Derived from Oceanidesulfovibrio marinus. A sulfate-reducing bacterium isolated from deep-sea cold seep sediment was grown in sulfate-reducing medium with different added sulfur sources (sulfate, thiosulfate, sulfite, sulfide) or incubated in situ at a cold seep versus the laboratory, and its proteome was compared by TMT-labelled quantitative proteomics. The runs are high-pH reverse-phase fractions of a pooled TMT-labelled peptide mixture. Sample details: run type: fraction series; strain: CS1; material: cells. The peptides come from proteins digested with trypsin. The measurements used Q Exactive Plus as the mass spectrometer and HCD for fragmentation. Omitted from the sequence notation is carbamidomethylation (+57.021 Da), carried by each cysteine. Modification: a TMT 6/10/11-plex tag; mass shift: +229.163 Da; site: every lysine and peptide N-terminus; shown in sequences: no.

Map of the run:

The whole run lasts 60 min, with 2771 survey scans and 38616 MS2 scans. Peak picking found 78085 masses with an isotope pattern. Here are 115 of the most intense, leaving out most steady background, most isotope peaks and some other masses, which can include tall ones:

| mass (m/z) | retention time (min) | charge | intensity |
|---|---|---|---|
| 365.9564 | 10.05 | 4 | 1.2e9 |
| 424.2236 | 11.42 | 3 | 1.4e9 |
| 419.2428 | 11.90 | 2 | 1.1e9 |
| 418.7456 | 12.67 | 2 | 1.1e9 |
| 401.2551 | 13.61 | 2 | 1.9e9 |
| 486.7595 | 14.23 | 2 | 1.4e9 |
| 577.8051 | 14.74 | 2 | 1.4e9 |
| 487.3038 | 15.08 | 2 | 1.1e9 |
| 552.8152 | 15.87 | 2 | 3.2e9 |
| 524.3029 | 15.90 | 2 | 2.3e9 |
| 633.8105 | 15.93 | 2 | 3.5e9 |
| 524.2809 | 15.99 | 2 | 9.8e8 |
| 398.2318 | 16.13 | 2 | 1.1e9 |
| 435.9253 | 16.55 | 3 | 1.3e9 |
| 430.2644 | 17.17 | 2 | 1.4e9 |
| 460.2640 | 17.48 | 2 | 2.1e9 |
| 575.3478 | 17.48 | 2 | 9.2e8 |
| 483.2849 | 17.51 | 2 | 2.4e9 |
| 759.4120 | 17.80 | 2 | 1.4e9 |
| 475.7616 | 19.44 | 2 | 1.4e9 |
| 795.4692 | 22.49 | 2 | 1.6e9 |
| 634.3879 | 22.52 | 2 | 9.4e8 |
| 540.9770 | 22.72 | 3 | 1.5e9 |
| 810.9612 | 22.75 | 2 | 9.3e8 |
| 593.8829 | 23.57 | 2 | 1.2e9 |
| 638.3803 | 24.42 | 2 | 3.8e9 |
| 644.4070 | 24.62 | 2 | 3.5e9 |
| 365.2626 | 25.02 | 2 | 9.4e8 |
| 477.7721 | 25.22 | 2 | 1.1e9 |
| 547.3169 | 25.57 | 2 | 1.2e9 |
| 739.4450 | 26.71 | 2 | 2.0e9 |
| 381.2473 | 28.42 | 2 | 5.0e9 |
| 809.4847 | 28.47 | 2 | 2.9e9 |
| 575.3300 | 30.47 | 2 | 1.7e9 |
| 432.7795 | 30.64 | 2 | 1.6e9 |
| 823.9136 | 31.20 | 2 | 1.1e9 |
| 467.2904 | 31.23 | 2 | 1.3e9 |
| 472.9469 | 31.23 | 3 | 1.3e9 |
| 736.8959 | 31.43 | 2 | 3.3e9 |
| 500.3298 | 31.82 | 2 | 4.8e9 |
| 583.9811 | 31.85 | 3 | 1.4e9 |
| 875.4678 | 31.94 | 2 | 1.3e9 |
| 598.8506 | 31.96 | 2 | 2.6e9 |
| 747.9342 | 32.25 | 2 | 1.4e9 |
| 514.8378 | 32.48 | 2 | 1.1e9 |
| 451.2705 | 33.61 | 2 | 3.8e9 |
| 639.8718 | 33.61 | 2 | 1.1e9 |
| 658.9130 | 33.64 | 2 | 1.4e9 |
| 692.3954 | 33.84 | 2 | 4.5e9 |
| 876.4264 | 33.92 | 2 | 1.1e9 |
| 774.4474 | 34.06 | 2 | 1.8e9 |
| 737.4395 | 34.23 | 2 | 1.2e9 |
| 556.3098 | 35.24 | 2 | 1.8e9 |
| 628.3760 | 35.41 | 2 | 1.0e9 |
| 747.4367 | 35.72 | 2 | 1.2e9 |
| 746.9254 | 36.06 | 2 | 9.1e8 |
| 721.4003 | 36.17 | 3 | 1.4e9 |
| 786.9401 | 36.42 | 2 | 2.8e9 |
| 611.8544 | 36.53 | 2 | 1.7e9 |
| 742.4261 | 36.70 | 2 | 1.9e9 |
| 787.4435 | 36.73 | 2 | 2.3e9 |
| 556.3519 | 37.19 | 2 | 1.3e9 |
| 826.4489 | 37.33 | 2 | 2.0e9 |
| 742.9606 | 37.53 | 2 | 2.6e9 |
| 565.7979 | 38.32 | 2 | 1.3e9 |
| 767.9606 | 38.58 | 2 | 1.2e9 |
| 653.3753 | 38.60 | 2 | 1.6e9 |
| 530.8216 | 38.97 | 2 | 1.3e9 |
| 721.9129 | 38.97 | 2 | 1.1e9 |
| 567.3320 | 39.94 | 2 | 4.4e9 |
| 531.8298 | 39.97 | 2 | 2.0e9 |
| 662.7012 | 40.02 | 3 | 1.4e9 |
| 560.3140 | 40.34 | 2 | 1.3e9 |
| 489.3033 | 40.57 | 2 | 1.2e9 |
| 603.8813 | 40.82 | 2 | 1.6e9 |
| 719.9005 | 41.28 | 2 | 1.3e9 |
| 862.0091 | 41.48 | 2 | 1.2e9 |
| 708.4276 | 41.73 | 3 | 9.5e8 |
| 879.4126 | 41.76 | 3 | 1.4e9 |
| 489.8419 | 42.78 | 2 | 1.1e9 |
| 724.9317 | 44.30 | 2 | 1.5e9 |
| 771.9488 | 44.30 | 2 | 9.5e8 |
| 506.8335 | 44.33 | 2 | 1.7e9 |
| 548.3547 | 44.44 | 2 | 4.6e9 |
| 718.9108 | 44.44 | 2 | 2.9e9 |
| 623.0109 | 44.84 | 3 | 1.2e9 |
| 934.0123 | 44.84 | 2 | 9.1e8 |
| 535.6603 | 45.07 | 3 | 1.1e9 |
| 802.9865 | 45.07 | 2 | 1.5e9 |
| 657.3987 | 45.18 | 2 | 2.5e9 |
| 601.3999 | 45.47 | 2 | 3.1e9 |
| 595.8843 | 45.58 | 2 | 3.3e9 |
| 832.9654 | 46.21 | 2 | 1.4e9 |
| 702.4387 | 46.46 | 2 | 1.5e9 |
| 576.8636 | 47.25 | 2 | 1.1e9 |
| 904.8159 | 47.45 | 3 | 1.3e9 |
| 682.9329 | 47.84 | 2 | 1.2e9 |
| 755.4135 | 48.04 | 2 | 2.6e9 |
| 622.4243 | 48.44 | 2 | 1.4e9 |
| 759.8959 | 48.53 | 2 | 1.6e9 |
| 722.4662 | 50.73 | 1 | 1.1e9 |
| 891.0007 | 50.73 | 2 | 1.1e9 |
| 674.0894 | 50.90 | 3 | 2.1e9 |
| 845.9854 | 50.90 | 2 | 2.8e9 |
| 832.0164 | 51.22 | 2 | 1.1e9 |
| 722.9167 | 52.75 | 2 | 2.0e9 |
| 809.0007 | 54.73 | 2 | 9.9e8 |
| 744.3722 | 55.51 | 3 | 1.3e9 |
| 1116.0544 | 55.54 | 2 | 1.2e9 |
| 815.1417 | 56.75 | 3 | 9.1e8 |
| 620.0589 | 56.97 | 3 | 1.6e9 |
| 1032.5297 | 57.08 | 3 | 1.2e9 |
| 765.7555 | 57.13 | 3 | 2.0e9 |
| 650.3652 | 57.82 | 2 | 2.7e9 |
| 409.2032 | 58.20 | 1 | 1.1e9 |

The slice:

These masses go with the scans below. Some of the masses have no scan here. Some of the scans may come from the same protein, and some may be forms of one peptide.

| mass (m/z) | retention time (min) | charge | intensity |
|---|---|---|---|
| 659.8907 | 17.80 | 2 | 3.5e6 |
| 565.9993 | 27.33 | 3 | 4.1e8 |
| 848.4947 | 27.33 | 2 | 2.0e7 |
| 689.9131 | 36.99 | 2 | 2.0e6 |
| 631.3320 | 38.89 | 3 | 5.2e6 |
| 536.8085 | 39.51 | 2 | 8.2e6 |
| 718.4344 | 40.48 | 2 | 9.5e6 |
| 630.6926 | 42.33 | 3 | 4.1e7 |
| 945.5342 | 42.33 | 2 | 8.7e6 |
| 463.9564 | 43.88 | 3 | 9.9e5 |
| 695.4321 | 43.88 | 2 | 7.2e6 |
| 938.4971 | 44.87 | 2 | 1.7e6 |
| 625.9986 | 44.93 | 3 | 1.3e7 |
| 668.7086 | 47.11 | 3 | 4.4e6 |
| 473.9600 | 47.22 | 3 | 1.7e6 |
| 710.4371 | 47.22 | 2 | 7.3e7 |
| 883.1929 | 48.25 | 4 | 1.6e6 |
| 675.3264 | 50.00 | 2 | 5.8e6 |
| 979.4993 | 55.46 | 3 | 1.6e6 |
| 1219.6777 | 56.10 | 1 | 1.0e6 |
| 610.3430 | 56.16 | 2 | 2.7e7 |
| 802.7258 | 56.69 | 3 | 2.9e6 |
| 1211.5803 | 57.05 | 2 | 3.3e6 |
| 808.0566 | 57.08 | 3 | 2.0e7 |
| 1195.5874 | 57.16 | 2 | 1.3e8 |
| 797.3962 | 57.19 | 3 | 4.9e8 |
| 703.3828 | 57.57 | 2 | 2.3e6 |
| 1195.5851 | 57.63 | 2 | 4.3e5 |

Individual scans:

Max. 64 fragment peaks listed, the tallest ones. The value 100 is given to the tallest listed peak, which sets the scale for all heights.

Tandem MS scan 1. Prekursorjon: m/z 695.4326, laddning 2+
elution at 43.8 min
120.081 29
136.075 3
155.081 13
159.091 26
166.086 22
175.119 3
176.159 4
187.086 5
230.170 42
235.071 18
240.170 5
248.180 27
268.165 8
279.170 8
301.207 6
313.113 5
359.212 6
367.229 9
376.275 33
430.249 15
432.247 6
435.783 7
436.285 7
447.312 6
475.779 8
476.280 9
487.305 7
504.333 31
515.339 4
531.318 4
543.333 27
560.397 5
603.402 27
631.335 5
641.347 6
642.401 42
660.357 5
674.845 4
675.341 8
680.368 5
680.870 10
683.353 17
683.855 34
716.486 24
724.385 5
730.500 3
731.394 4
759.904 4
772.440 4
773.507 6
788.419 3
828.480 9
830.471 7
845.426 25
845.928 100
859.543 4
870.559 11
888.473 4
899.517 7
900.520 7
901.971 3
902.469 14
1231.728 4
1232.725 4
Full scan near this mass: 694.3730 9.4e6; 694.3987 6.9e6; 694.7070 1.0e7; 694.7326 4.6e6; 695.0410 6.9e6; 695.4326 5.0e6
Ions assigned:
  376.28 y1 +K
  447.31 y2 +A
  560.40 y3 +L
  730.50 y5 +AV
  859.54 y6 +E
  301.21 b1 +A
  432.25 b2 +M
  531.32 b3 +V
  660.36 b4 +E
  731.39 b5 +A
  230.17 tag ion
Top candidate: AMVEAVLAK
Match probability: 0.90
From: Histidinol-phosphatase (DQK91_00845, A0A6P1ZL30)

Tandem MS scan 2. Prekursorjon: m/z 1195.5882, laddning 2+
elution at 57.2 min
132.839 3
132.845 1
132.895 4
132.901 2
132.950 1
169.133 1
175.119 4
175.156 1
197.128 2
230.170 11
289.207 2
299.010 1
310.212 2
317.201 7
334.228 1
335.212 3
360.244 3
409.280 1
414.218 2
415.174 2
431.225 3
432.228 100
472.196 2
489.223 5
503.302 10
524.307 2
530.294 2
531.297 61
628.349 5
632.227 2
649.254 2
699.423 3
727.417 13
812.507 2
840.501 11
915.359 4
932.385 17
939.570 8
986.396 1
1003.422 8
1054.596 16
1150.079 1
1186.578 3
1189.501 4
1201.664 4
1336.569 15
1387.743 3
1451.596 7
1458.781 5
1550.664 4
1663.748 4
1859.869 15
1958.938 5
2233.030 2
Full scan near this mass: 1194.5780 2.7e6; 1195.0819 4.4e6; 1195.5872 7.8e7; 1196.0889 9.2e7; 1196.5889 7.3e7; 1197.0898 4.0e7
Ions assigned:
  175.12 y1 +R
  489.22 y4 +GPC
  649.25 y5 +C
  932.39 y7 +PW
  1003.42 y8 +A
  1189.50 y9 +W
  1336.57 y10 +F
  1451.60 y11 +D
  1550.66 y12 +V
  1663.75 y13 +L
  1859.87 y15 +PV
  317.20 b1 +S
  432.23 b2 +D
  531.30 b3 +V
  628.35 b4 +P
  727.42 b5 +V
  840.50 b6 +L
  939.57 b7 +V
  1054.60 b8 +D
  1201.66 b9 +F
  1387.74 b10 +W
  1458.78 b11 +A
  415.17 y3-NH3
  472.20 y4-NH3
  632.23 y5-NH3
  915.36 y7-NH3
  986.40 y8-NH3
  414.22 b2-H2O
  289.21 a1
  503.30 a3
  699.42 a5
  812.51 a6
  1186.58 parent-H2O++
  169.13 int(VP-CO)
  197.13 int(VP)
  310.21 int(PVL)
  409.28 int(VPVL)
  524.31 int(PVLVD)
  230.17 tag ion
Top candidate: SDVPVLVDFWAPWCGPCR
Match probability: 0.99
From: Thioredoxin (trxA, A0A6P1ZII2)

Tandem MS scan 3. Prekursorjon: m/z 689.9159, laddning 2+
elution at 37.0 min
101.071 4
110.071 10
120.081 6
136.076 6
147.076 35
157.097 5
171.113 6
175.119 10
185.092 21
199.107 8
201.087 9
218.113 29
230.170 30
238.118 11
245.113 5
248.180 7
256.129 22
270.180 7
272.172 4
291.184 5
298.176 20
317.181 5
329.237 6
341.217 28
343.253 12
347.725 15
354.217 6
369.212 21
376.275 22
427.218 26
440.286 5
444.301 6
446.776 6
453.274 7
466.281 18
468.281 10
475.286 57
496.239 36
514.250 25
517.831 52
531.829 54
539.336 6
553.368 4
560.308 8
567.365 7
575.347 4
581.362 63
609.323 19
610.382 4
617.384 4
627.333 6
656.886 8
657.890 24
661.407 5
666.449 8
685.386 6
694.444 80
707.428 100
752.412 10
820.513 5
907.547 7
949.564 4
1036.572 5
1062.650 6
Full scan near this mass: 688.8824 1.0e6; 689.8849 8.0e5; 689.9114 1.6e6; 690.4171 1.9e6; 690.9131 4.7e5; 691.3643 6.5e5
Ions assigned:
  147.08 y1 +Q
  218.11 y2 +A
  317.18 y3 +V
  685.39 y7
  1036.57 y10 +THI
  343.25 b1 +I
  444.30 b2 +T
  581.36 b3 +H
  694.44 b4 +I
  446.78 b6++ +PT
  949.56 b7 +G
  475.29 b7++
  1062.65 b8 +I
  531.83 b8++
  201.09 y2-NH3
  466.28 b7-H2O++
  553.37 a3
  666.45 a4
  238.12 int(PTG-H2O)
  256.13 int(PTG)
  270.18 int(GIV)
  341.22 int(GIVA)
  369.21 int(IPTG)
  468.28 int(PTGIV)
  101.07 Q immonium
  110.07 H immonium
  230.17 tag ion
Top candidate: ITHIPTGIVAQ
Match probability: 0.99
From: Peptide chain release factor 2 (prfB, A0A6P1ZCF1)

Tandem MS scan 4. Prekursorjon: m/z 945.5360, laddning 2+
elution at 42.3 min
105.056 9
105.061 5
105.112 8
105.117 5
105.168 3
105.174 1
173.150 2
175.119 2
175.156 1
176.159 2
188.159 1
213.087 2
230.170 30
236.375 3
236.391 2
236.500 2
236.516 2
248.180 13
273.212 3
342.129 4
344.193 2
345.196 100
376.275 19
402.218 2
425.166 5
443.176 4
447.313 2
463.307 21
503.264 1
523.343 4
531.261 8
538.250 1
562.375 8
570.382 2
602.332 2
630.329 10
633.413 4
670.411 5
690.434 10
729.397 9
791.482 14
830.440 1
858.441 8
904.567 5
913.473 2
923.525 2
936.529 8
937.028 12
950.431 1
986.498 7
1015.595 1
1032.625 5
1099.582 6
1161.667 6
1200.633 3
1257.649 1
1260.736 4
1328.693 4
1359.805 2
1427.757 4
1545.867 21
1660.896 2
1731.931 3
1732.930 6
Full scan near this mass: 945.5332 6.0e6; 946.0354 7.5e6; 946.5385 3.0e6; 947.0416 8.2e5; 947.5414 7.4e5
Ions assigned:
  376.28 y1 +K
  463.31 y2 +S
  562.38 y3 +V
  633.41 y4 +A
  690.43 y5 +G
  791.48 y6 +T
  904.57 y7 +I
  1032.63 y8 +Q
  1161.67 y9 +E
  1260.74 y10 +V
  1359.81 y11 +V
  1545.87 y13 +GE
  345.20 b1 +D
  402.22 b2 +G
  531.26 b3 +E
  630.33 b4 +V
  729.40 b5 +V
  858.44 b6 +E
  986.50 b7 +Q
  1099.58 b8 +I
  1200.63 b9 +T
  1257.65 b10 +G
  1328.69 b11 +A
  1427.76 b12 +V
  1015.60 y8-NH3
  503.26 a3
  602.33 a4
  830.44 a6
  936.53 parent-H2O++
  230.17 tag ion
  937.03 parent-H2O++ iso1
Top candidate: DGEVVEQITGAVSK
Match probability: 0.99
From: Thioredoxin (trxA, A0A6P1ZII2)

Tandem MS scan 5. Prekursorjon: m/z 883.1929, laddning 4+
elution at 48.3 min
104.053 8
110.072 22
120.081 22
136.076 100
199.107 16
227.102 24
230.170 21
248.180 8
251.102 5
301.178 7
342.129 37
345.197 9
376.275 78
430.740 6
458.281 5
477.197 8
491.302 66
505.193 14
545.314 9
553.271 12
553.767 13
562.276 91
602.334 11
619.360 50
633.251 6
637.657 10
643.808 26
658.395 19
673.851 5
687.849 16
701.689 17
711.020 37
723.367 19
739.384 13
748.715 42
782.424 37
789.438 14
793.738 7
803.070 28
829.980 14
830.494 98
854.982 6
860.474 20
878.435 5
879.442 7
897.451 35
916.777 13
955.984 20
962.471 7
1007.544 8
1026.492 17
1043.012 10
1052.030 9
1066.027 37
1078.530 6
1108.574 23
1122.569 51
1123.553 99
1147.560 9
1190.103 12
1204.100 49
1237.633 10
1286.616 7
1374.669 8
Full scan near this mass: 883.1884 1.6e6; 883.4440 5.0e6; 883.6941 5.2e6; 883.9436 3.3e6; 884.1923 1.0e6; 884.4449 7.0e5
Ions assigned:
  376.28 y1 +K
  491.30 y2 +D
  619.36 y3 +Q
  782.42 y4 +Y
  897.45 y5 +D
  1026.49 y6 +E
  1123.55 y7 +P
  562.28 y7++
  1286.62 y8 +Y
  643.81 y8++
  1043.01 y15++
  1078.53 y16++ +A
  345.20 b1 +D
  458.28 b2 +L
  545.31 b3 +S
  658.40 b4 +I
  789.44 b5 +M
  860.47 b6 +A
  1007.54 b7 +F
  1237.63 b9 +TE
  687.85 b10++ +H
  723.37 b11++ +A
  955.98 b15++
  637.66 b15+++
  1066.03 b17++ +GY
  711.02 b17+++
  1122.57 b18++ +I
  748.72 b18+++
  1204.10 b19++ +Y
  803.07 b19+++
  878.44 b21+++ +PE
  916.78 b22+++ +D
  602.33 y3-NH3
  301.18 y3-H2O++
  879.44 y5-H2O
  553.27 y7-H2O++
  553.77 y7-NH3++
  199.11 int(PE-CO)
  227.10 int(PE)
  342.13 int(PED)
  505.19 int(YPED)
  633.25 int(PEDYQ)
  104.05 M immonium
  110.07 H immonium
  120.08 F immonium
  136.08 Y immonium
  230.17 tag ion
Top candidate: DLSIMAFTEHAPRPDGYIYPEDYQDK
Match probability: 0.99
From: Histidinol-phosphatase (DQK91_00845, A0A6P1ZL30)

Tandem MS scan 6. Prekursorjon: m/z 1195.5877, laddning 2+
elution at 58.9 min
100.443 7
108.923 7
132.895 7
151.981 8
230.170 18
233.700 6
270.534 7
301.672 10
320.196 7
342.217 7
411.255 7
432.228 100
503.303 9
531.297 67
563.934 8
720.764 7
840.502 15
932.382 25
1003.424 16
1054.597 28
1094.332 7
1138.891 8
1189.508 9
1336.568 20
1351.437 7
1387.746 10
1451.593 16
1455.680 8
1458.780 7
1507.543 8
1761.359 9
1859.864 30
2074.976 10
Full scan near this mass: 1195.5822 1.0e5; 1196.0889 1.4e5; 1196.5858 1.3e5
Same precursor as scan 2, but 2 min later. Recurring here: scan 2's b10, b11, y7, y8, y9, y10, y11 and y15.
Ions assigned:
  932.38 y7
  1003.42 y8 +A
  1189.51 y9 +W
  1336.57 y10 +F
  1451.59 y11 +D
  1859.86 y15
  432.23 b2 +SD
  531.30 b3 +V
  840.50 b6 +PVL
  1054.60 b8 +VD
  1387.75 b10 +FW
  1458.78 b11 +A
  503.30 a3
  230.17 tag ion
Top candidate: SDVPVLVDFWAPWCGPCR
Match probability: 0.90
From: Thioredoxin (trxA, A0A6P1ZII2)

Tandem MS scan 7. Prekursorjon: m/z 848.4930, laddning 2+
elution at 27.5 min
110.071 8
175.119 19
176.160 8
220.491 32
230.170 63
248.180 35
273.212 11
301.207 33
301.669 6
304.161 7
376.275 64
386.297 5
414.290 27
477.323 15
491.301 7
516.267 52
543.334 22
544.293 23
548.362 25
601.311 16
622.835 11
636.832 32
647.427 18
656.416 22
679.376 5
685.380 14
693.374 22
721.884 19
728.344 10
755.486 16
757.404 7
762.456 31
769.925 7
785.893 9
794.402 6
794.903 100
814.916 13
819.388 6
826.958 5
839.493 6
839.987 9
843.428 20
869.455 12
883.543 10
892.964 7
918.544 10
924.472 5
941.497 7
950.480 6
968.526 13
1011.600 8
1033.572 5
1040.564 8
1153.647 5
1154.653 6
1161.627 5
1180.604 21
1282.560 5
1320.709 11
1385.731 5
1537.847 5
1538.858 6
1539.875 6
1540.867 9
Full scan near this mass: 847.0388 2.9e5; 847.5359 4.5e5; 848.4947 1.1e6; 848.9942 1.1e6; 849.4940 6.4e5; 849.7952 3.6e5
Ions assigned:
  376.28 y1 +K
  491.30 y2 +D
  685.38 y4 +GH
  941.50 y6 +QQ
  1040.56 y7 +V
  1153.65 y8 +L
  301.21 b1 +A
  414.29 b2 +I
  543.33 b3 +E
  656.42 b4 +L
  755.49 b5 +V
  883.54 b6 +Q
  1011.60 b7 +Q
  1320.71 b10 +GHD
  924.47 y6-NH3
  273.21 a1
  386.30 a2
  839.49 parent-H2O++
  110.07 H immonium
  230.17 tag ion
  1154.65 y8 iso1
Top candidate: AIELVQQGHDK
Match probability: 0.99
From: Glycine betaine/L-proline ABC transporter ATP-binding protein ProV (proV, A0ABX6NLA9)

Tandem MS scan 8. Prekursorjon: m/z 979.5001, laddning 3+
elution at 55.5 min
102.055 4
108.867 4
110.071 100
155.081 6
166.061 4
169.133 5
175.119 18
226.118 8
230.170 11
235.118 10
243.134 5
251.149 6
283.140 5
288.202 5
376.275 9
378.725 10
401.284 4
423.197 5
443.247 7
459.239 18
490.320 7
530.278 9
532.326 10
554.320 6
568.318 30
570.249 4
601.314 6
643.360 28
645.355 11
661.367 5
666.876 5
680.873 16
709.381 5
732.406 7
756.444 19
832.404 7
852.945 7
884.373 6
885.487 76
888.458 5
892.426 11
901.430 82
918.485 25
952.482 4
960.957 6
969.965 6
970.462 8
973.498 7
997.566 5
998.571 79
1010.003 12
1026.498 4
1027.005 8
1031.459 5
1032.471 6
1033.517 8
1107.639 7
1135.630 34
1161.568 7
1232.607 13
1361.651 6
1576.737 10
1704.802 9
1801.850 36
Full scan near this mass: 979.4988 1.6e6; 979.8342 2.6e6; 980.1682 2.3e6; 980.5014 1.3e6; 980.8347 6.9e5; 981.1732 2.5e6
Ions assigned:
  175.12 y1 +R
  288.20 y2 +L
  401.28 y3 +L
  532.33 y4 +M
  661.37 y5 +E
  732.41 y6 +A
  918.49 y7 +W
  1033.52 y8 +D
  1161.57 y9 +Q
  1232.61 y10 +A
  1361.65 y11 +E
  1576.74 y14 +GGT
  1704.80 y16 +GA
  1801.85 y17 +P
  901.43 y17++
  969.97 y18++ +H
  1026.50 y19++ +I
  459.24 b2 +ND
  530.28 b3 +A
  643.36 b4 +I
  756.44 b5 +L
  885.49 b6 +E
  998.57 b7 +I
  1135.63 b8 +H
  568.32 b8++
  645.36 b10++ +PG
  680.87 b11++ +A
  709.38 b12++ +G
  852.95 b15++ +GTE
  888.46 b16++ +A
  952.48 b17++ +Q
  1010.00 b18++ +D
  892.43 y17-H2O++
  960.96 y18-H2O++
  1107.64 a8
  973.50 parent-H2O+++
  155.08 int(PG)
  226.12 int(PGA)
  235.12 int(HP)
  243.13 int(LE)
  251.15 int(IH)
  283.14 int(PGAG)
  102.06 E immonium
  110.07 H immonium
  230.17 tag ion
  970.46 y18++ iso1
  1027.01 y19++ iso1
Top candidate: NDAILEIHPGAGGTEAQDWAEMLLR
Match probability: 0.99
From: Peptide chain release factor 2 (prfB, A0A6P1ZCF1)

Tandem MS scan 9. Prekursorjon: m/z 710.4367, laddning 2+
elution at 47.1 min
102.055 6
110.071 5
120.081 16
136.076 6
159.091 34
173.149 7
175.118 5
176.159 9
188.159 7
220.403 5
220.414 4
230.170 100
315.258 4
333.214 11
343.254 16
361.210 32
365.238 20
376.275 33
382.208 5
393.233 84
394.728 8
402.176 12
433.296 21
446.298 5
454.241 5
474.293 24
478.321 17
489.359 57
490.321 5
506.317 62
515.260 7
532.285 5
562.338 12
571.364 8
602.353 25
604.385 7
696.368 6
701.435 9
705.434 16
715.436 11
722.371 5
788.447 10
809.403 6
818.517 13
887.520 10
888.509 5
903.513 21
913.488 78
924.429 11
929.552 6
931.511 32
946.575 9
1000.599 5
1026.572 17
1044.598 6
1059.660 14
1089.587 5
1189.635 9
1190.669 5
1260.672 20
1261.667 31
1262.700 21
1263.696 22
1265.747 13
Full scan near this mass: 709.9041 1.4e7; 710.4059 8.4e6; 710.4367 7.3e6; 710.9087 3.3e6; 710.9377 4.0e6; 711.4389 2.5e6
Ions assigned:
  376.28 y1 +K
  489.36 y2 +L
  604.39 y3 +D
  705.43 y4 +T
  818.52 y5 +L
  946.58 y6 +Q
  1059.66 y7 +L
  361.21 b1 +M
  474.29 b2 +L
  602.35 b3 +Q
  715.44 b4 +L
  931.51 b6 +TD
  1044.60 b7 +L
  929.55 y6-NH3
  333.21 a1
  446.30 a2
  903.51 a6
  701.44 parent-H2O++
  230.17 tag ion
Top candidate: MLQLTDLK
Match probability: 0.99
From: Peptide chain release factor 2 (prfB, A0A6P1ZCF1)

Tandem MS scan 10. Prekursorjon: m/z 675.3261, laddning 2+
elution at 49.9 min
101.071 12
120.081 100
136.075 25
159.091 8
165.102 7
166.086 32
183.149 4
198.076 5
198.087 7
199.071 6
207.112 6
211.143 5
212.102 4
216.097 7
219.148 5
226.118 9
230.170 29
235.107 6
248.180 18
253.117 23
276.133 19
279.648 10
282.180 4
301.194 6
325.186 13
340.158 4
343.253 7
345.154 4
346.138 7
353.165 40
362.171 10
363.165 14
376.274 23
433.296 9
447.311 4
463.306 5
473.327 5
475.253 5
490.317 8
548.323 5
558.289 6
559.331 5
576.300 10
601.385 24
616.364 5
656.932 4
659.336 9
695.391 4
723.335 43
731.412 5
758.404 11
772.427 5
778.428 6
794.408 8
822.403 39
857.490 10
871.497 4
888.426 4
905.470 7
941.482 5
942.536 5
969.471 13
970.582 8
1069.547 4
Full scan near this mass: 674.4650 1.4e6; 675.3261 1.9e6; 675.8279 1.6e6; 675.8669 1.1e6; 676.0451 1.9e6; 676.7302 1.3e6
Ions assigned:
  166.09 y1 +F
  253.12 y2 +S
  475.25 b2 +NM
  576.30 b3 +T
  723.34 b4 +M[Oxidation]
  822.40 b5 +V
  969.47 b6 +F
  235.11 y2-H2O
  363.17 y3-H2O
  558.29 b3-H2O
  659.34 b4-CH4SO
  758.40 b5-CH4SO
  905.47 b6-CH4SO
  794.41 a5
  941.48 a6
  101.07 Q immonium
  120.08 F immonium
  230.17 tag ion
Top candidate: NMTM[Oxidation]VFQSF
Match probability: 0.99
From: Glycine betaine/L-proline ABC transporter ATP-binding protein ProV (proV, A0ABX6NLA9)

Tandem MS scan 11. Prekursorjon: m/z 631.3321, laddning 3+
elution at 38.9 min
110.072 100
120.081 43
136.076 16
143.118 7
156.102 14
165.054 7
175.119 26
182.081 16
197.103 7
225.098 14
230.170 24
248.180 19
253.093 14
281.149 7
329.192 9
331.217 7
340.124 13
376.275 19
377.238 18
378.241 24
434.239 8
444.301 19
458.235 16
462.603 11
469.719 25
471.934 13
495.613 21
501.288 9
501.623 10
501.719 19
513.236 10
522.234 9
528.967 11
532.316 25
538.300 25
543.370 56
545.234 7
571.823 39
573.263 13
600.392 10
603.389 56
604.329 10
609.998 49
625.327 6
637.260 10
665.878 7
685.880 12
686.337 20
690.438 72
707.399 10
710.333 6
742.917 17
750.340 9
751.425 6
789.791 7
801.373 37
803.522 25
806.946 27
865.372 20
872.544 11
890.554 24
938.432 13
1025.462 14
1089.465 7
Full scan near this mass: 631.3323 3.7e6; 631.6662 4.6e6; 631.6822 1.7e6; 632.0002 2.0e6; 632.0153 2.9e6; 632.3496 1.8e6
Ions assigned:
  175.12 y1 +R
  522.23 y4 +EAM[Oxidation]
  637.26 y5 +D
  750.34 y6 +L
  865.37 y7 +D
  501.72 y8++ +H
  1089.47 y9 +S
  545.23 y9++
  331.22 b1 +T
  444.30 b2 +I
  543.37 b3 +V
  690.44 b4 +F
  803.52 b5 +I
  890.55 b6 +S
  571.82 b8++ +HD
  685.88 b10++ +LD
  329.19 y3-CH4SO
  458.24 y4-CH4SO
  573.26 y5-CH4SO
  801.37 y7-CH4SO
  938.43 y8-CH4SO
  469.72 y8-CH4SO++
  1025.46 y9-CH4SO
  513.24 y9-CH4SO++
  872.54 b6-H2O
  610.00 parent-CH4SO+++
  625.33 parent-H2O+++
  197.10 int(SH-CO)
  225.10 int(SH)
  253.09 int(HD)
  340.12 int(SHD)
  110.07 H immonium
  120.08 F immonium
  230.17 tag ion
Top candidate: TIVFISHDLDEAM[Oxidation]R
Match probability: 0.99
From: Glycine betaine/L-proline ABC transporter ATP-binding protein ProV (proV, A0ABX6NLA9)

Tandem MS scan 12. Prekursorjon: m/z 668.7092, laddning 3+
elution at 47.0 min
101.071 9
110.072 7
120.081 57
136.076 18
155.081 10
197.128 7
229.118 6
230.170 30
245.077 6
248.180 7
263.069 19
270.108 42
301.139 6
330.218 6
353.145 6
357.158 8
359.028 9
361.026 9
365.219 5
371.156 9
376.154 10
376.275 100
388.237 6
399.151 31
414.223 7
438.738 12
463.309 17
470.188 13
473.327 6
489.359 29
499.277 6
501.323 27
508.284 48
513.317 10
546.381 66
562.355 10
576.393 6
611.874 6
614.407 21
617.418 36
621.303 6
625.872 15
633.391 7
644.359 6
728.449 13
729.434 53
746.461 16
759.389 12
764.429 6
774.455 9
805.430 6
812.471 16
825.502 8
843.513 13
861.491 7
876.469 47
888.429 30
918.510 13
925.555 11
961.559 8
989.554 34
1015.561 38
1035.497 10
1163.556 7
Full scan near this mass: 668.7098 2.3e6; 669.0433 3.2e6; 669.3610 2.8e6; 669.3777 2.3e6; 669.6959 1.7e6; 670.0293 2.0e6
Ions assigned:
  376.28 y1 +K
  489.36 y2 +I
  546.38 y3 +G
  617.42 y4 +A
  746.46 y5 +E
  861.49 y6 +D
  918.51 y7 +G
  1015.56 y8 +P
  508.28 y8++
  388.24 b2 +AS
  501.32 b3 +I
  614.41 b4 +L
  729.43 b5 +D
  876.47 b6 +M[Oxidation]
  989.55 b7 +L
  728.45 y5-H2O
  365.22 y5-NH3++
  499.28 y8-H2O++
  812.47 b6-CH4SO
  925.56 b7-CH4SO
  473.33 a3
  961.56 a7
  155.08 int(PG)
  229.12 int(LD)
  245.08 int(DE)
  263.07 int(DM[Oxidation])
  270.11 int(PGD)
  376.15 int(LDM[Oxidation])
  399.15 int(PGDE)
  470.19 int(PGDEA)
  230.17 tag ion
Top candidate: ASILDM[Oxidation]LPGDEAGIK
Match probability: 0.99
From: Peptide chain release factor 2 (prfB, A0A6P1ZCF1)

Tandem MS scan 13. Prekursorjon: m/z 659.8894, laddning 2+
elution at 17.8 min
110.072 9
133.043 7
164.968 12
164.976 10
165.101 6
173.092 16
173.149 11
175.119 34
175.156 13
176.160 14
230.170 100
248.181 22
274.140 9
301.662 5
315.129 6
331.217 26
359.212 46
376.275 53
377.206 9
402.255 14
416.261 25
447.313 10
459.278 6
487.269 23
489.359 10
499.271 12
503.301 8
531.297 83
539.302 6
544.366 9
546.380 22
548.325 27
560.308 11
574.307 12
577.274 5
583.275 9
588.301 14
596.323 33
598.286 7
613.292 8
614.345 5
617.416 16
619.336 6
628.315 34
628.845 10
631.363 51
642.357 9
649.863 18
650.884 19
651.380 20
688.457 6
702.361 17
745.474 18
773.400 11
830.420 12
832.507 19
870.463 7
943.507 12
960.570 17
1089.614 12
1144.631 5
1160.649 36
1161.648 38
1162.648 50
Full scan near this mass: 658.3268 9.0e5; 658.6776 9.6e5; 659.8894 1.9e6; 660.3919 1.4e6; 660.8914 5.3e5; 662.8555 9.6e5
Ions assigned:
  376.28 y1 +K
  489.36 y2 +L
  546.38 y3 +G
  617.42 y4 +A
  688.46 y5 +A
  745.47 y6 +G
  832.51 y7 +S
  960.57 y8 +Q
  359.21 b1 +E
  487.27 b2 +Q
  574.31 b3 +S
  702.36 b5 +GA
  773.40 b6 +A
  830.42 b7 +G
  943.51 b8 +L
  331.22 a1
  459.28 a2
  650.88 parent-H2O++
  651.38 parent-NH3++
  230.17 tag ion
Top candidate: EQSGAAGLK
Match probability: 0.99
From: Glycine betaine/L-proline ABC transporter ATP-binding protein ProV (proV, A0ABX6NLA9)

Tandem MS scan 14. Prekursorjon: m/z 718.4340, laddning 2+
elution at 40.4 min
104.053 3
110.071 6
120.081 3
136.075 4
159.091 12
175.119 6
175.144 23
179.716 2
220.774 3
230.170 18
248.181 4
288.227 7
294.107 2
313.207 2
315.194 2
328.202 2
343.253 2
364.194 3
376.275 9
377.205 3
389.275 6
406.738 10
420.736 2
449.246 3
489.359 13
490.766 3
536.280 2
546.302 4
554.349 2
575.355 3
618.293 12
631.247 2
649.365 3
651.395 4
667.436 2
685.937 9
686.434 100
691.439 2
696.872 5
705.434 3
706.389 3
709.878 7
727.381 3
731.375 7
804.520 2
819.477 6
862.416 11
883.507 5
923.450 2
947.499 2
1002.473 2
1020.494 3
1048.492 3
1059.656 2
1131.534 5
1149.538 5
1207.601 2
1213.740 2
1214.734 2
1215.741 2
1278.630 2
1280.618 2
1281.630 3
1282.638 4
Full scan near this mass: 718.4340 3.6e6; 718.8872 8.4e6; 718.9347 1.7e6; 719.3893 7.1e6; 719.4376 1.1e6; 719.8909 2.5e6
Compared with scan 9, this peptide measures about 15.99 Da heavier. The peaks in common include scan 9's y1, y2, y4 and y7. Moved by the same mass: scan 9's b1 to 377.21, b6 to 947.50.
Ions assigned:
  376.28 y1 +K
  489.36 y2 +L
  705.43 y4 +TD
  1059.66 y7 +LQL
  377.21 b1 +M[Oxidation]
  947.50 b6
  554.35 b3-CH4SO
  667.44 b4-CH4SO
  883.51 b6-CH4SO
  686.43 parent-CH4SO++
  104.05 M immonium
  230.17 tag ion
Top candidate: M[Oxidation]LQLTDLK
Match probability: 0.90
From: Peptide chain release factor 2 (prfB, A0A6P1ZCF1)

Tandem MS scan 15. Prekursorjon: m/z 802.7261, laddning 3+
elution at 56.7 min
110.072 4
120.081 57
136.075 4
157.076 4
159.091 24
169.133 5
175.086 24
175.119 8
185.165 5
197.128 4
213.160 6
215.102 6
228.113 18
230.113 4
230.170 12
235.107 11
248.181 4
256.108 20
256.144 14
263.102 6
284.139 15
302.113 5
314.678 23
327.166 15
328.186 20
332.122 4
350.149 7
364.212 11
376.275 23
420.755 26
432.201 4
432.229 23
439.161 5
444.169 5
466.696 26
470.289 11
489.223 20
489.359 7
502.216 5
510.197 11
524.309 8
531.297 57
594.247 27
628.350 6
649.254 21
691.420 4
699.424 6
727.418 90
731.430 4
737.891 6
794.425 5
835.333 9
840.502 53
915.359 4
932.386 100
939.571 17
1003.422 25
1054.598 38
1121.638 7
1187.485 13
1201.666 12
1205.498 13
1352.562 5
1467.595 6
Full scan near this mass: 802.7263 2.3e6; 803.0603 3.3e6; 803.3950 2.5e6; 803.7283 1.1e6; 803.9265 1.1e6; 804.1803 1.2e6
Relative to scan 2, this peptide measures about 15.99 Da heavier. Recurring here: that scan's b7, b8, b9, y1, y4, y5, y7 and y8. Shifted by that mass: that scan's y9 to 1205.50, y10 to 1352.56, y11 to 1467.60.
Ions assigned:
  175.12 y1 +R
  432.20 y3 +PC
  489.22 y4 +G
  649.25 y5 +C
  835.33 y6 +W
  932.39 y7 +P
  466.70 y7++
  1003.42 y8 +A
  502.22 y8++
  1205.50 y9 +W[Oxidation]
  1352.56 y10 +F
  1467.60 y11 +D
  432.23 b2 +SD
  531.30 b3 +V
  628.35 b4 +P
  727.42 b5 +V
  840.50 b6 +L
  939.57 b7 +V
  1054.60 b8 +D
  1201.67 b9 +F
  915.36 y7-NH3
  699.42 a5
  169.13 int(VP-CO)
  185.17 int(VL-CO)
  197.13 int(VP)
  213.16 int(VL)
  215.10 int(DV)
  235.11 int(DF-CO)
  256.14 int(PW-CO)
  263.10 int(DF)
  284.14 int(PW)
  328.19 int(LVD)
  350.15 int(FW[Oxidation])
  444.17 int(PWC)
  524.31 int(PVLVD)
  120.08 F immonium
  159.09 W immonium
  230.17 tag ion
Top candidate: SDVPVLVDFW[Oxidation]APWCGPCR
Match probability: 0.90
From: Thioredoxin (trxA, A0A6P1ZII2)

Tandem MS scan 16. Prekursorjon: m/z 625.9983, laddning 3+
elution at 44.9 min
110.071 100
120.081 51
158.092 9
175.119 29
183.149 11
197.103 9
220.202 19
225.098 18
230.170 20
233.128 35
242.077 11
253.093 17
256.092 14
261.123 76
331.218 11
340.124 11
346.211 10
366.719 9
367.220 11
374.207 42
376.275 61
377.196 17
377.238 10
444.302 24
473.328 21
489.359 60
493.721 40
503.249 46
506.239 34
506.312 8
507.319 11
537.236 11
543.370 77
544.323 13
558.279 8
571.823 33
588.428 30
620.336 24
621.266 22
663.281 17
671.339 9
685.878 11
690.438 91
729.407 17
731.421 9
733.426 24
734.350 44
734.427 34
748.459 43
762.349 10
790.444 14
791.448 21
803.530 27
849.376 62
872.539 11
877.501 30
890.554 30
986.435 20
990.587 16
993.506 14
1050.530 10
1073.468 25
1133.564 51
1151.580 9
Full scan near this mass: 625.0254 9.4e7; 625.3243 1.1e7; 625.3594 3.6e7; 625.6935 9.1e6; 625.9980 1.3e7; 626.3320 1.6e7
Compared with scan 11, this peptide measures about 16.00 Da lighter. The peaks in common include that scan's b1, b2, b3, b4, b6, b8++, b10++ and y1. Shifted by that mass, divided by the ion's charge: that scan's y4 to 506.24, y5 to 621.27, y6 to 734.35, y7 to 849.38, y8++ to 493.72.
Ions assigned:
  175.12 y1 +R
  377.20 y3 +AM
  506.24 y4 +E
  621.27 y5 +D
  734.35 y6 +L
  849.38 y7 +D
  986.44 y8 +H
  493.72 y8++
  1073.47 y9 +S
  537.24 y9++
  331.22 b1 +T
  444.30 b2 +I
  543.37 b3 +V
  690.44 b4 +F
  890.55 b6 +IS
  571.82 b8++ +HD
  685.88 b10++ +LD
  158.09 y1-NH3
  872.54 b6-H2O
  197.10 int(SH-CO)
  225.10 int(SH)
  253.09 int(HD)
  340.12 int(SHD)
  110.07 H immonium
  120.08 F immonium
  230.17 tag ion
Top candidate: TIVFISHDLDEAMR
Match probability: 0.99
From: Glycine betaine/L-proline ABC transporter ATP-binding protein ProV (proV, A0ABX6NLA9)

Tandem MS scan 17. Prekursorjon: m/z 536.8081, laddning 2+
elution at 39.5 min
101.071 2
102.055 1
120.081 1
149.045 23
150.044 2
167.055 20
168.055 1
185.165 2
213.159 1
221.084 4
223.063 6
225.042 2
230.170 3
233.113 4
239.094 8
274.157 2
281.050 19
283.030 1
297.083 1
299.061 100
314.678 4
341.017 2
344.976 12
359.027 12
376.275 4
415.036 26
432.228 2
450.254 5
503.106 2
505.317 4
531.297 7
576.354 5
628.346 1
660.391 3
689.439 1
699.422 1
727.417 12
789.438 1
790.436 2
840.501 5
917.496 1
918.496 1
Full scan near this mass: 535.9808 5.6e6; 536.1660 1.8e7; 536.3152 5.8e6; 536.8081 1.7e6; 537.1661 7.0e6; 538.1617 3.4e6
Relative to scan 6, this peptide measures about 1317.56 Da lighter. The peaks in common include that scan's b2, b3 and b6.
Ions assigned:
  233.11 y2 +VD
  432.23 b2 +SD
  531.30 b3 +V
  628.35 b4 +P
  727.42 b5 +V
  840.50 b6 +L
  699.42 a5
  230.17 tag ion
Top candidate: SDVPVLVD
Match probability: 0.80
From: Thioredoxin (trxA, A0A6P1ZII2), if the peptide is right

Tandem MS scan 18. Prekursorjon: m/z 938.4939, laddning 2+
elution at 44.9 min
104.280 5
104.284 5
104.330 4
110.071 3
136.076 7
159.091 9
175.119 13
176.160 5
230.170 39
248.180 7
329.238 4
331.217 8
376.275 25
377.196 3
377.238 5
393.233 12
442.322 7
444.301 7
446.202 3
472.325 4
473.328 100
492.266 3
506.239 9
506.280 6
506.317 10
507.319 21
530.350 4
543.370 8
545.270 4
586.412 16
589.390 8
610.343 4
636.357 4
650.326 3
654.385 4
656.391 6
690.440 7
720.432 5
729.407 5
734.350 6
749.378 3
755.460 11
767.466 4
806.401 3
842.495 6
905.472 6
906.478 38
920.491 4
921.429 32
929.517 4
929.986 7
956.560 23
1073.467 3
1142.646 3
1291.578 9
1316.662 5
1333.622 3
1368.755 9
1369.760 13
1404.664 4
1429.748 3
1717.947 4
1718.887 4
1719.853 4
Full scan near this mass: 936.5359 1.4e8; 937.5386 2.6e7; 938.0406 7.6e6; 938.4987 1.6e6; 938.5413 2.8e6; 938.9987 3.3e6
Same neutral mass as scan 16, in a different charge state and at about the same time. The peaks in common include scan 16's b2, b3, b4, y1, y3, y4, y6 and y9.
Ions assigned:
  175.12 y1 +R
  377.20 y3 +AM
  506.24 y4 +E
  734.35 y6 +LD
  1073.47 y9 +SHD
  1333.62 y11 +FI
  331.22 b1 +T
  444.30 b2 +I
  543.37 b3 +V
  690.44 b4 +F
  1142.65 b8
  929.99 parent-NH3++
  110.07 H immonium
  230.17 tag ion
Top candidate: TIVFISHDLDEAMR
Match probability: 0.90
From: Glycine betaine/L-proline ABC transporter ATP-binding protein ProV (proV, A0ABX6NLA9)

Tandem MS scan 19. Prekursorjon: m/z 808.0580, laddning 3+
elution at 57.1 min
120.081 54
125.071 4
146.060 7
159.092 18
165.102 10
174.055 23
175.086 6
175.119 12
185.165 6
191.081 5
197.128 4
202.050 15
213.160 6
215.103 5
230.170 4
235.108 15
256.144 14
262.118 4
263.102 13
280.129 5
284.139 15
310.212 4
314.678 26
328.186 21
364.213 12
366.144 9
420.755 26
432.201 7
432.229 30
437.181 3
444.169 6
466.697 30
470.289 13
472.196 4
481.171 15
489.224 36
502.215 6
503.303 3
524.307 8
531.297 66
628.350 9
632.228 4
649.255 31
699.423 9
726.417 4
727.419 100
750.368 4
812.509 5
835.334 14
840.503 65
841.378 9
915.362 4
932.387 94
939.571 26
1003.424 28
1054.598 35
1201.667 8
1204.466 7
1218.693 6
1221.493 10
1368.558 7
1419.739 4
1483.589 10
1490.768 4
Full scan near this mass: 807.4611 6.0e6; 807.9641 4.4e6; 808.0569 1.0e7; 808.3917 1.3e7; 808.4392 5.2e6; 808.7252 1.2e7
Against scan 2, the neutral mass is about 31.99 Da heavier. Shared peaks include that scan's b7, b8, b9, y1, y4, y5, y7 and y8. Shifted by that mass: that scan's b10 to 1419.74, b11 to 1490.77, y9 to 1221.49, y10 to 1368.56, y11 to 1483.59.
Ions assigned:
  175.12 y1 +R
  432.20 y3 +PC
  489.22 y4 +G
  649.26 y5 +C
  835.33 y6 +W
  932.39 y7 +P
  466.70 y7++
  1003.42 y8 +A
  502.22 y8++
  1221.49 y9 +W[Dioxidation]
  1368.56 y10 +F
  1483.59 y11 +D
  432.23 b2 +SD
  531.30 b3 +V
  628.35 b4 +P
  727.42 b5 +V
  840.50 b6 +L
  939.57 b7 +V
  1054.60 b8 +D
  1201.67 b9 +F
  1419.74 b10 +W[Dioxidation]
  1490.77 b11 +A
  472.20 y4-NH3
  632.23 y5-NH3
  915.36 y7-NH3
  1204.47 y9-NH3
  503.30 a3
  699.42 a5
  812.51 a6
  185.17 int(VL-CO)
  197.13 int(VP)
  213.16 int(VL)
  215.10 int(DV)
  235.11 int(DF-CO)
  256.14 int(PW-CO)
  263.10 int(DF)
  284.14 int(PW)
  310.21 int(PVL)
  328.19 int(LVD)
  366.14 int(FW[Dioxidation])
  437.18 int(FW[Dioxidation]A)
  444.17 int(PWC)
  481.17 int(DFW[Dioxidation])
  524.31 int(PVLVD)
  120.08 F immonium
  159.09 W immonium
  230.17 tag ion
Top candidate: SDVPVLVDFW[Dioxidation]APWCGPCR
Match probability: 0.90
From: Thioredoxin (trxA, A0A6P1ZII2)

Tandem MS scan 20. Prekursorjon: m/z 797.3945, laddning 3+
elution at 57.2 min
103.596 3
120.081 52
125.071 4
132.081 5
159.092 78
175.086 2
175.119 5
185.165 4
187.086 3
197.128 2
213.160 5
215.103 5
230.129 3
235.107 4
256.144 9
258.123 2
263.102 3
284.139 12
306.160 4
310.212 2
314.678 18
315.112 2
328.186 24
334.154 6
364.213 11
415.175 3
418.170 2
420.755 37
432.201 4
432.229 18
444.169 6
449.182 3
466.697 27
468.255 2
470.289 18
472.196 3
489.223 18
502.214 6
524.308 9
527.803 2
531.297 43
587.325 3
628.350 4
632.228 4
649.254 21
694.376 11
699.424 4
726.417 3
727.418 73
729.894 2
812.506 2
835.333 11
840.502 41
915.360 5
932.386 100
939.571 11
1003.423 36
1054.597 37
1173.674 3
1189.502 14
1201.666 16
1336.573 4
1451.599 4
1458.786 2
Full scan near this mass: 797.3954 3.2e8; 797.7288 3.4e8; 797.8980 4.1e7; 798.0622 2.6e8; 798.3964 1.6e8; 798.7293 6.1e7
The same neutral mass as scan 2, in a different charge state and at about the same time. Shared peaks include scan 2's y1, y4, y5, y7, y8, y9, y10 and y11.
Ions assigned:
  175.12 y1 +R
  432.20 y3 +PC
  489.22 y4 +G
  649.25 y5 +C
  835.33 y6 +W
  418.17 y6++
  932.39 y7 +P
  466.70 y7++
  1003.42 y8 +A
  502.21 y8++
  1189.50 y9 +W
  1336.57 y10 +F
  1451.60 y11 +D
  432.23 b2 +SD
  531.30 b3 +V
  628.35 b4 +P
  727.42 b5 +V
  840.50 b6 +L
  939.57 b7 +V
  1054.60 b8 +D
  1201.67 b9 +F
  1458.79 b11 +WA
  415.18 y3-NH3
  472.20 y4-NH3
  632.23 y5-NH3
  915.36 y7-NH3
  699.42 a5
  812.51 a6
  1173.67 a9
  185.17 int(VL-CO)
  197.13 int(VP)
  213.16 int(VL)
  215.10 int(DV)
  230.13 int(WA-CO)
  235.11 int(DF-CO)
  256.14 int(PW-CO)
  258.12 int(WA)
  263.10 int(DF)
  284.14 int(PW)
  306.16 int(FW-CO)
  310.21 int(PVL)
  315.11 int(CGP)
  328.19 int(LVD)
  334.15 int(FW)
  444.17 int(PWC)
  449.18 int(DFW)
  524.31 int(PVLVD)
  120.08 F immonium
  159.09 W immonium
Top candidate: SDVPVLVDFWAPWCGPCR
Match probability: 0.99
From: Thioredoxin (trxA, A0A6P1ZII2)

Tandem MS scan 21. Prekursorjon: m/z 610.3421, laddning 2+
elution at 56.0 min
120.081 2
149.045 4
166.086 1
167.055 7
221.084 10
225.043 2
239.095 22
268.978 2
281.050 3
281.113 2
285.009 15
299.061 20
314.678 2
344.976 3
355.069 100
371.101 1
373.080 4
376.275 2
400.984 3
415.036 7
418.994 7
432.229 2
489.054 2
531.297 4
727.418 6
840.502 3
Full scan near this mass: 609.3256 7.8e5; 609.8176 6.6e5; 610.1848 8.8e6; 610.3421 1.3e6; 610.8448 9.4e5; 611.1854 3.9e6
Against scan 6, this peptide measures about 1170.49 Da lighter. Shared peaks include that scan's b2, b3 and b6.
Ions assigned:
  166.09 y1 +F
  281.11 y2 +D
  432.23 b2 +SD
  531.30 b3 +V
  727.42 b5 +PV
  840.50 b6 +L
  120.08 F immonium
Top candidate: SDVPVLVDF
Match probability: 0.90
From: Thioredoxin (trxA, A0A6P1ZII2)

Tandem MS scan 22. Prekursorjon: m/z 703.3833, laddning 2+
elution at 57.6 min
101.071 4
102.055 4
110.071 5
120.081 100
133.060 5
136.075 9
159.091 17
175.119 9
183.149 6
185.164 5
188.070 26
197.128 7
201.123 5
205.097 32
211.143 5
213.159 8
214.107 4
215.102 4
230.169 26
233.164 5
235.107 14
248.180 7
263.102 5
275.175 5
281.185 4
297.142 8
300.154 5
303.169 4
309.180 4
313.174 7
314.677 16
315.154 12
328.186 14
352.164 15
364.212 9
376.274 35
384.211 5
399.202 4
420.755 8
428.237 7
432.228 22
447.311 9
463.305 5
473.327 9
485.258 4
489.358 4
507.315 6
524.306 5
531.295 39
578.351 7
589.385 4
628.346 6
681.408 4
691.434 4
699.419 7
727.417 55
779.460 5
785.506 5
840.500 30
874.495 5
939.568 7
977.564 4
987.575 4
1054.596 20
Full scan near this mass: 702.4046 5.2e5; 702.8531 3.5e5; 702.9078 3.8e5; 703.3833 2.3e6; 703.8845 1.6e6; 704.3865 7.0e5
Against scan 21, this peptide measures about 186.08 Da heavier. Recurring here: scan 21's b2, b3, b5 and b6. Moved by the same mass: that scan's y1 to 352.16 (y2 here).
Ions assigned:
  205.10 y1 +W
  352.16 y2 +F
  432.23 b2 +SD
  531.30 b3 +V
  628.35 b4 +P
  727.42 b5 +V
  840.50 b6 +L
  939.57 b7 +V
  1054.60 b8 +D
  699.42 a5
  185.16 int(VL-CO)
  197.13 int(VP)
  213.16 int(VL)
  215.10 int(DV)
  235.11 int(DF-CO)
  263.10 int(DF)
  328.19 int(LVD)
  524.31 int(PVLVD)
  120.08 F immonium
  159.09 W immonium
  230.17 tag ion
Top candidate: SDVPVLVDFW
Match probability: 0.99
From: Thioredoxin (trxA, A0A6P1ZII2)

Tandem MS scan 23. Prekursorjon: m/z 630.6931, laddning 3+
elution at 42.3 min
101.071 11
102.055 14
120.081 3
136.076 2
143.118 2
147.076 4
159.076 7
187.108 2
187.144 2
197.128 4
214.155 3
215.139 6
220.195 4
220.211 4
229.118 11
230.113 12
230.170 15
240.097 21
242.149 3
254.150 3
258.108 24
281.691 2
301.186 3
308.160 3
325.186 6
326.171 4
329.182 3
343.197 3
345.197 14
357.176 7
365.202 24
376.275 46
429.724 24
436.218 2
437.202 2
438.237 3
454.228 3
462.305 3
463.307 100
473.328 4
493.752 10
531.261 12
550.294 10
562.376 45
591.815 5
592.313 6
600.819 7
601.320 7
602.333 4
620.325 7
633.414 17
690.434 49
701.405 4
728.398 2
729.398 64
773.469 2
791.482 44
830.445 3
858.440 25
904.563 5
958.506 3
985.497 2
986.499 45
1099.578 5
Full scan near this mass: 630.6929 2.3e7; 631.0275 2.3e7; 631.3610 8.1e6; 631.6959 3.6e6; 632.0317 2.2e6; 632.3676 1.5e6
Same neutral mass as scan 4, in a different charge state and at about the same time. Recurring here: scan 4's b8, y1, y2, y3, y4, y5, y6 and y7.
Ions assigned:
  376.28 y1 +K
  463.31 y2 +S
  562.38 y3 +V
  281.69 y3++
  633.41 y4 +A
  690.43 y5 +G
  791.48 y6 +T
  904.56 y7 +I
  345.20 b1 +D
  531.26 b3 +GE
  729.40 b5 +VV
  858.44 b6 +E
  986.50 b7 +Q
  1099.58 b8 +I
  773.47 y6-H2O
  701.41 a5
  830.45 a6
  958.51 a7
  159.08 int(TG)
  187.11 int(VS)
  187.14 int(IT-CO)
  197.13 int(IT-H2O)
  214.16 int(QI-CO)
  215.14 int(IT)
  229.12 int(EV)
  230.11 int(TGA)
  240.10 int(EQ-H2O)
  242.15 int(QI)
  258.11 int(EQ)
  325.19 int(QIT-H2O)
  329.18 int(TGAV)
  343.20 int(QIT)
  357.18 int(VEQ)
  101.07 Q immonium
  102.06 E immonium
  230.17 tag ion
Top candidate: DGEVVEQITGAVSK
Match probability: 0.99
From: Thioredoxin (trxA, A0A6P1ZII2)

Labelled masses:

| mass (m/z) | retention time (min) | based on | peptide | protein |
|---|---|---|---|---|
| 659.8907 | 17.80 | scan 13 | EQSGAAGLK | proV |
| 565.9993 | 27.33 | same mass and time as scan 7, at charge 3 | AIELVQQGHDK | proV |
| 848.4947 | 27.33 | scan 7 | AIELVQQGHDK | proV |
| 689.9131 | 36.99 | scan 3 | ITHIPTGIVAQ | prfB |
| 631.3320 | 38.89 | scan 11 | TIVFISHDLDEAM[Oxidation]R | proV |
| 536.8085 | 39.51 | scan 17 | SDVPVLVD (uncertain) | trxA, if the peptide is right |
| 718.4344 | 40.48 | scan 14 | M[Oxidation]LQLTDLK | prfB |
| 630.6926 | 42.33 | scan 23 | DGEVVEQITGAVSK | trxA |
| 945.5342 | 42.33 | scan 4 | DGEVVEQITGAVSK | trxA |
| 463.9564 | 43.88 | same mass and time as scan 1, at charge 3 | AMVEAVLAK | Histidinol-phosphatase (A0A6P1ZL30) |
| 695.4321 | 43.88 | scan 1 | AMVEAVLAK | Histidinol-phosphatase (A0A6P1ZL30) |
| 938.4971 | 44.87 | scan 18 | TIVFISHDLDEAMR | proV |
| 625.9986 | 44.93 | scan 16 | TIVFISHDLDEAMR | proV |
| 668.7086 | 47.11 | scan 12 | ASILDM[Oxidation]LPGDEAGIK | prfB |
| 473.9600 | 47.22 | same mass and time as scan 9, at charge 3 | MLQLTDLK | prfB |
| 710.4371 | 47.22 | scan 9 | MLQLTDLK | prfB |
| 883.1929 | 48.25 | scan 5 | DLSIMAFTEHAPRPDGYIYPEDYQDK | Histidinol-phosphatase (A0A6P1ZL30) |
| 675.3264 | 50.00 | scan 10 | NMTM[Oxidation]VFQSF | proV |
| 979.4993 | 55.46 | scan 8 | NDAILEIHPGAGGTEAQDWAEMLLR | prfB |
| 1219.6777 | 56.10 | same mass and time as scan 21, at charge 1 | SDVPVLVDF | trxA |
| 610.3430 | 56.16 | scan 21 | SDVPVLVDF | trxA |
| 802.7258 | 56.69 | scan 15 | SDVPVLVDFW[Oxidation]APWCGPCR | trxA |
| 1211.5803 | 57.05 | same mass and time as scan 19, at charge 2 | SDVPVLVDFW[Dioxidation]APWCGPCR | trxA |
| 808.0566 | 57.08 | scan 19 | SDVPVLVDFW[Dioxidation]APWCGPCR | trxA |
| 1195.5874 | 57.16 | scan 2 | SDVPVLVDFWAPWCGPCR | trxA |
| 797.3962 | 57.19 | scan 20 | SDVPVLVDFWAPWCGPCR | trxA |
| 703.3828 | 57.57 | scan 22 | SDVPVLVDFW | trxA |
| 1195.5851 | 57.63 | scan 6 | SDVPVLVDFWAPWCGPCR | trxA |

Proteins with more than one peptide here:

- Scans 1 and 5: 2 peptides of Histidinol-phosphatase (DQK91_00845, A0A6P1ZL30). These scans cover residues 42-76 of its 295 residues.
- Scans 2, 4, 6, 15, 19, 20, 21, 22 and 23: 4 peptides of Thioredoxin (trxA, A0A6P1ZII2). These scans cover residues 17-34 and 81-94 of its 106 residues. Scan 17 may belong here too.
- Scans 3, 8, 9, 12 and 14: 4 peptides of Peptide chain release factor 2 (prfB, A0A6P1ZCF1). These scans cover residues 1-8, 126-150, 163-177 and 263-273 of its 371 residues.
- Scans 7, 10, 11, 13, 16 and 18: 4 peptides of Glycine betaine/L-proline ABC transporter ATP-binding protein ProV (proV, A0ABX6NLA9). These scans cover residues 21-31, 107-115, 217-230 and 335-343 of its 406 residues.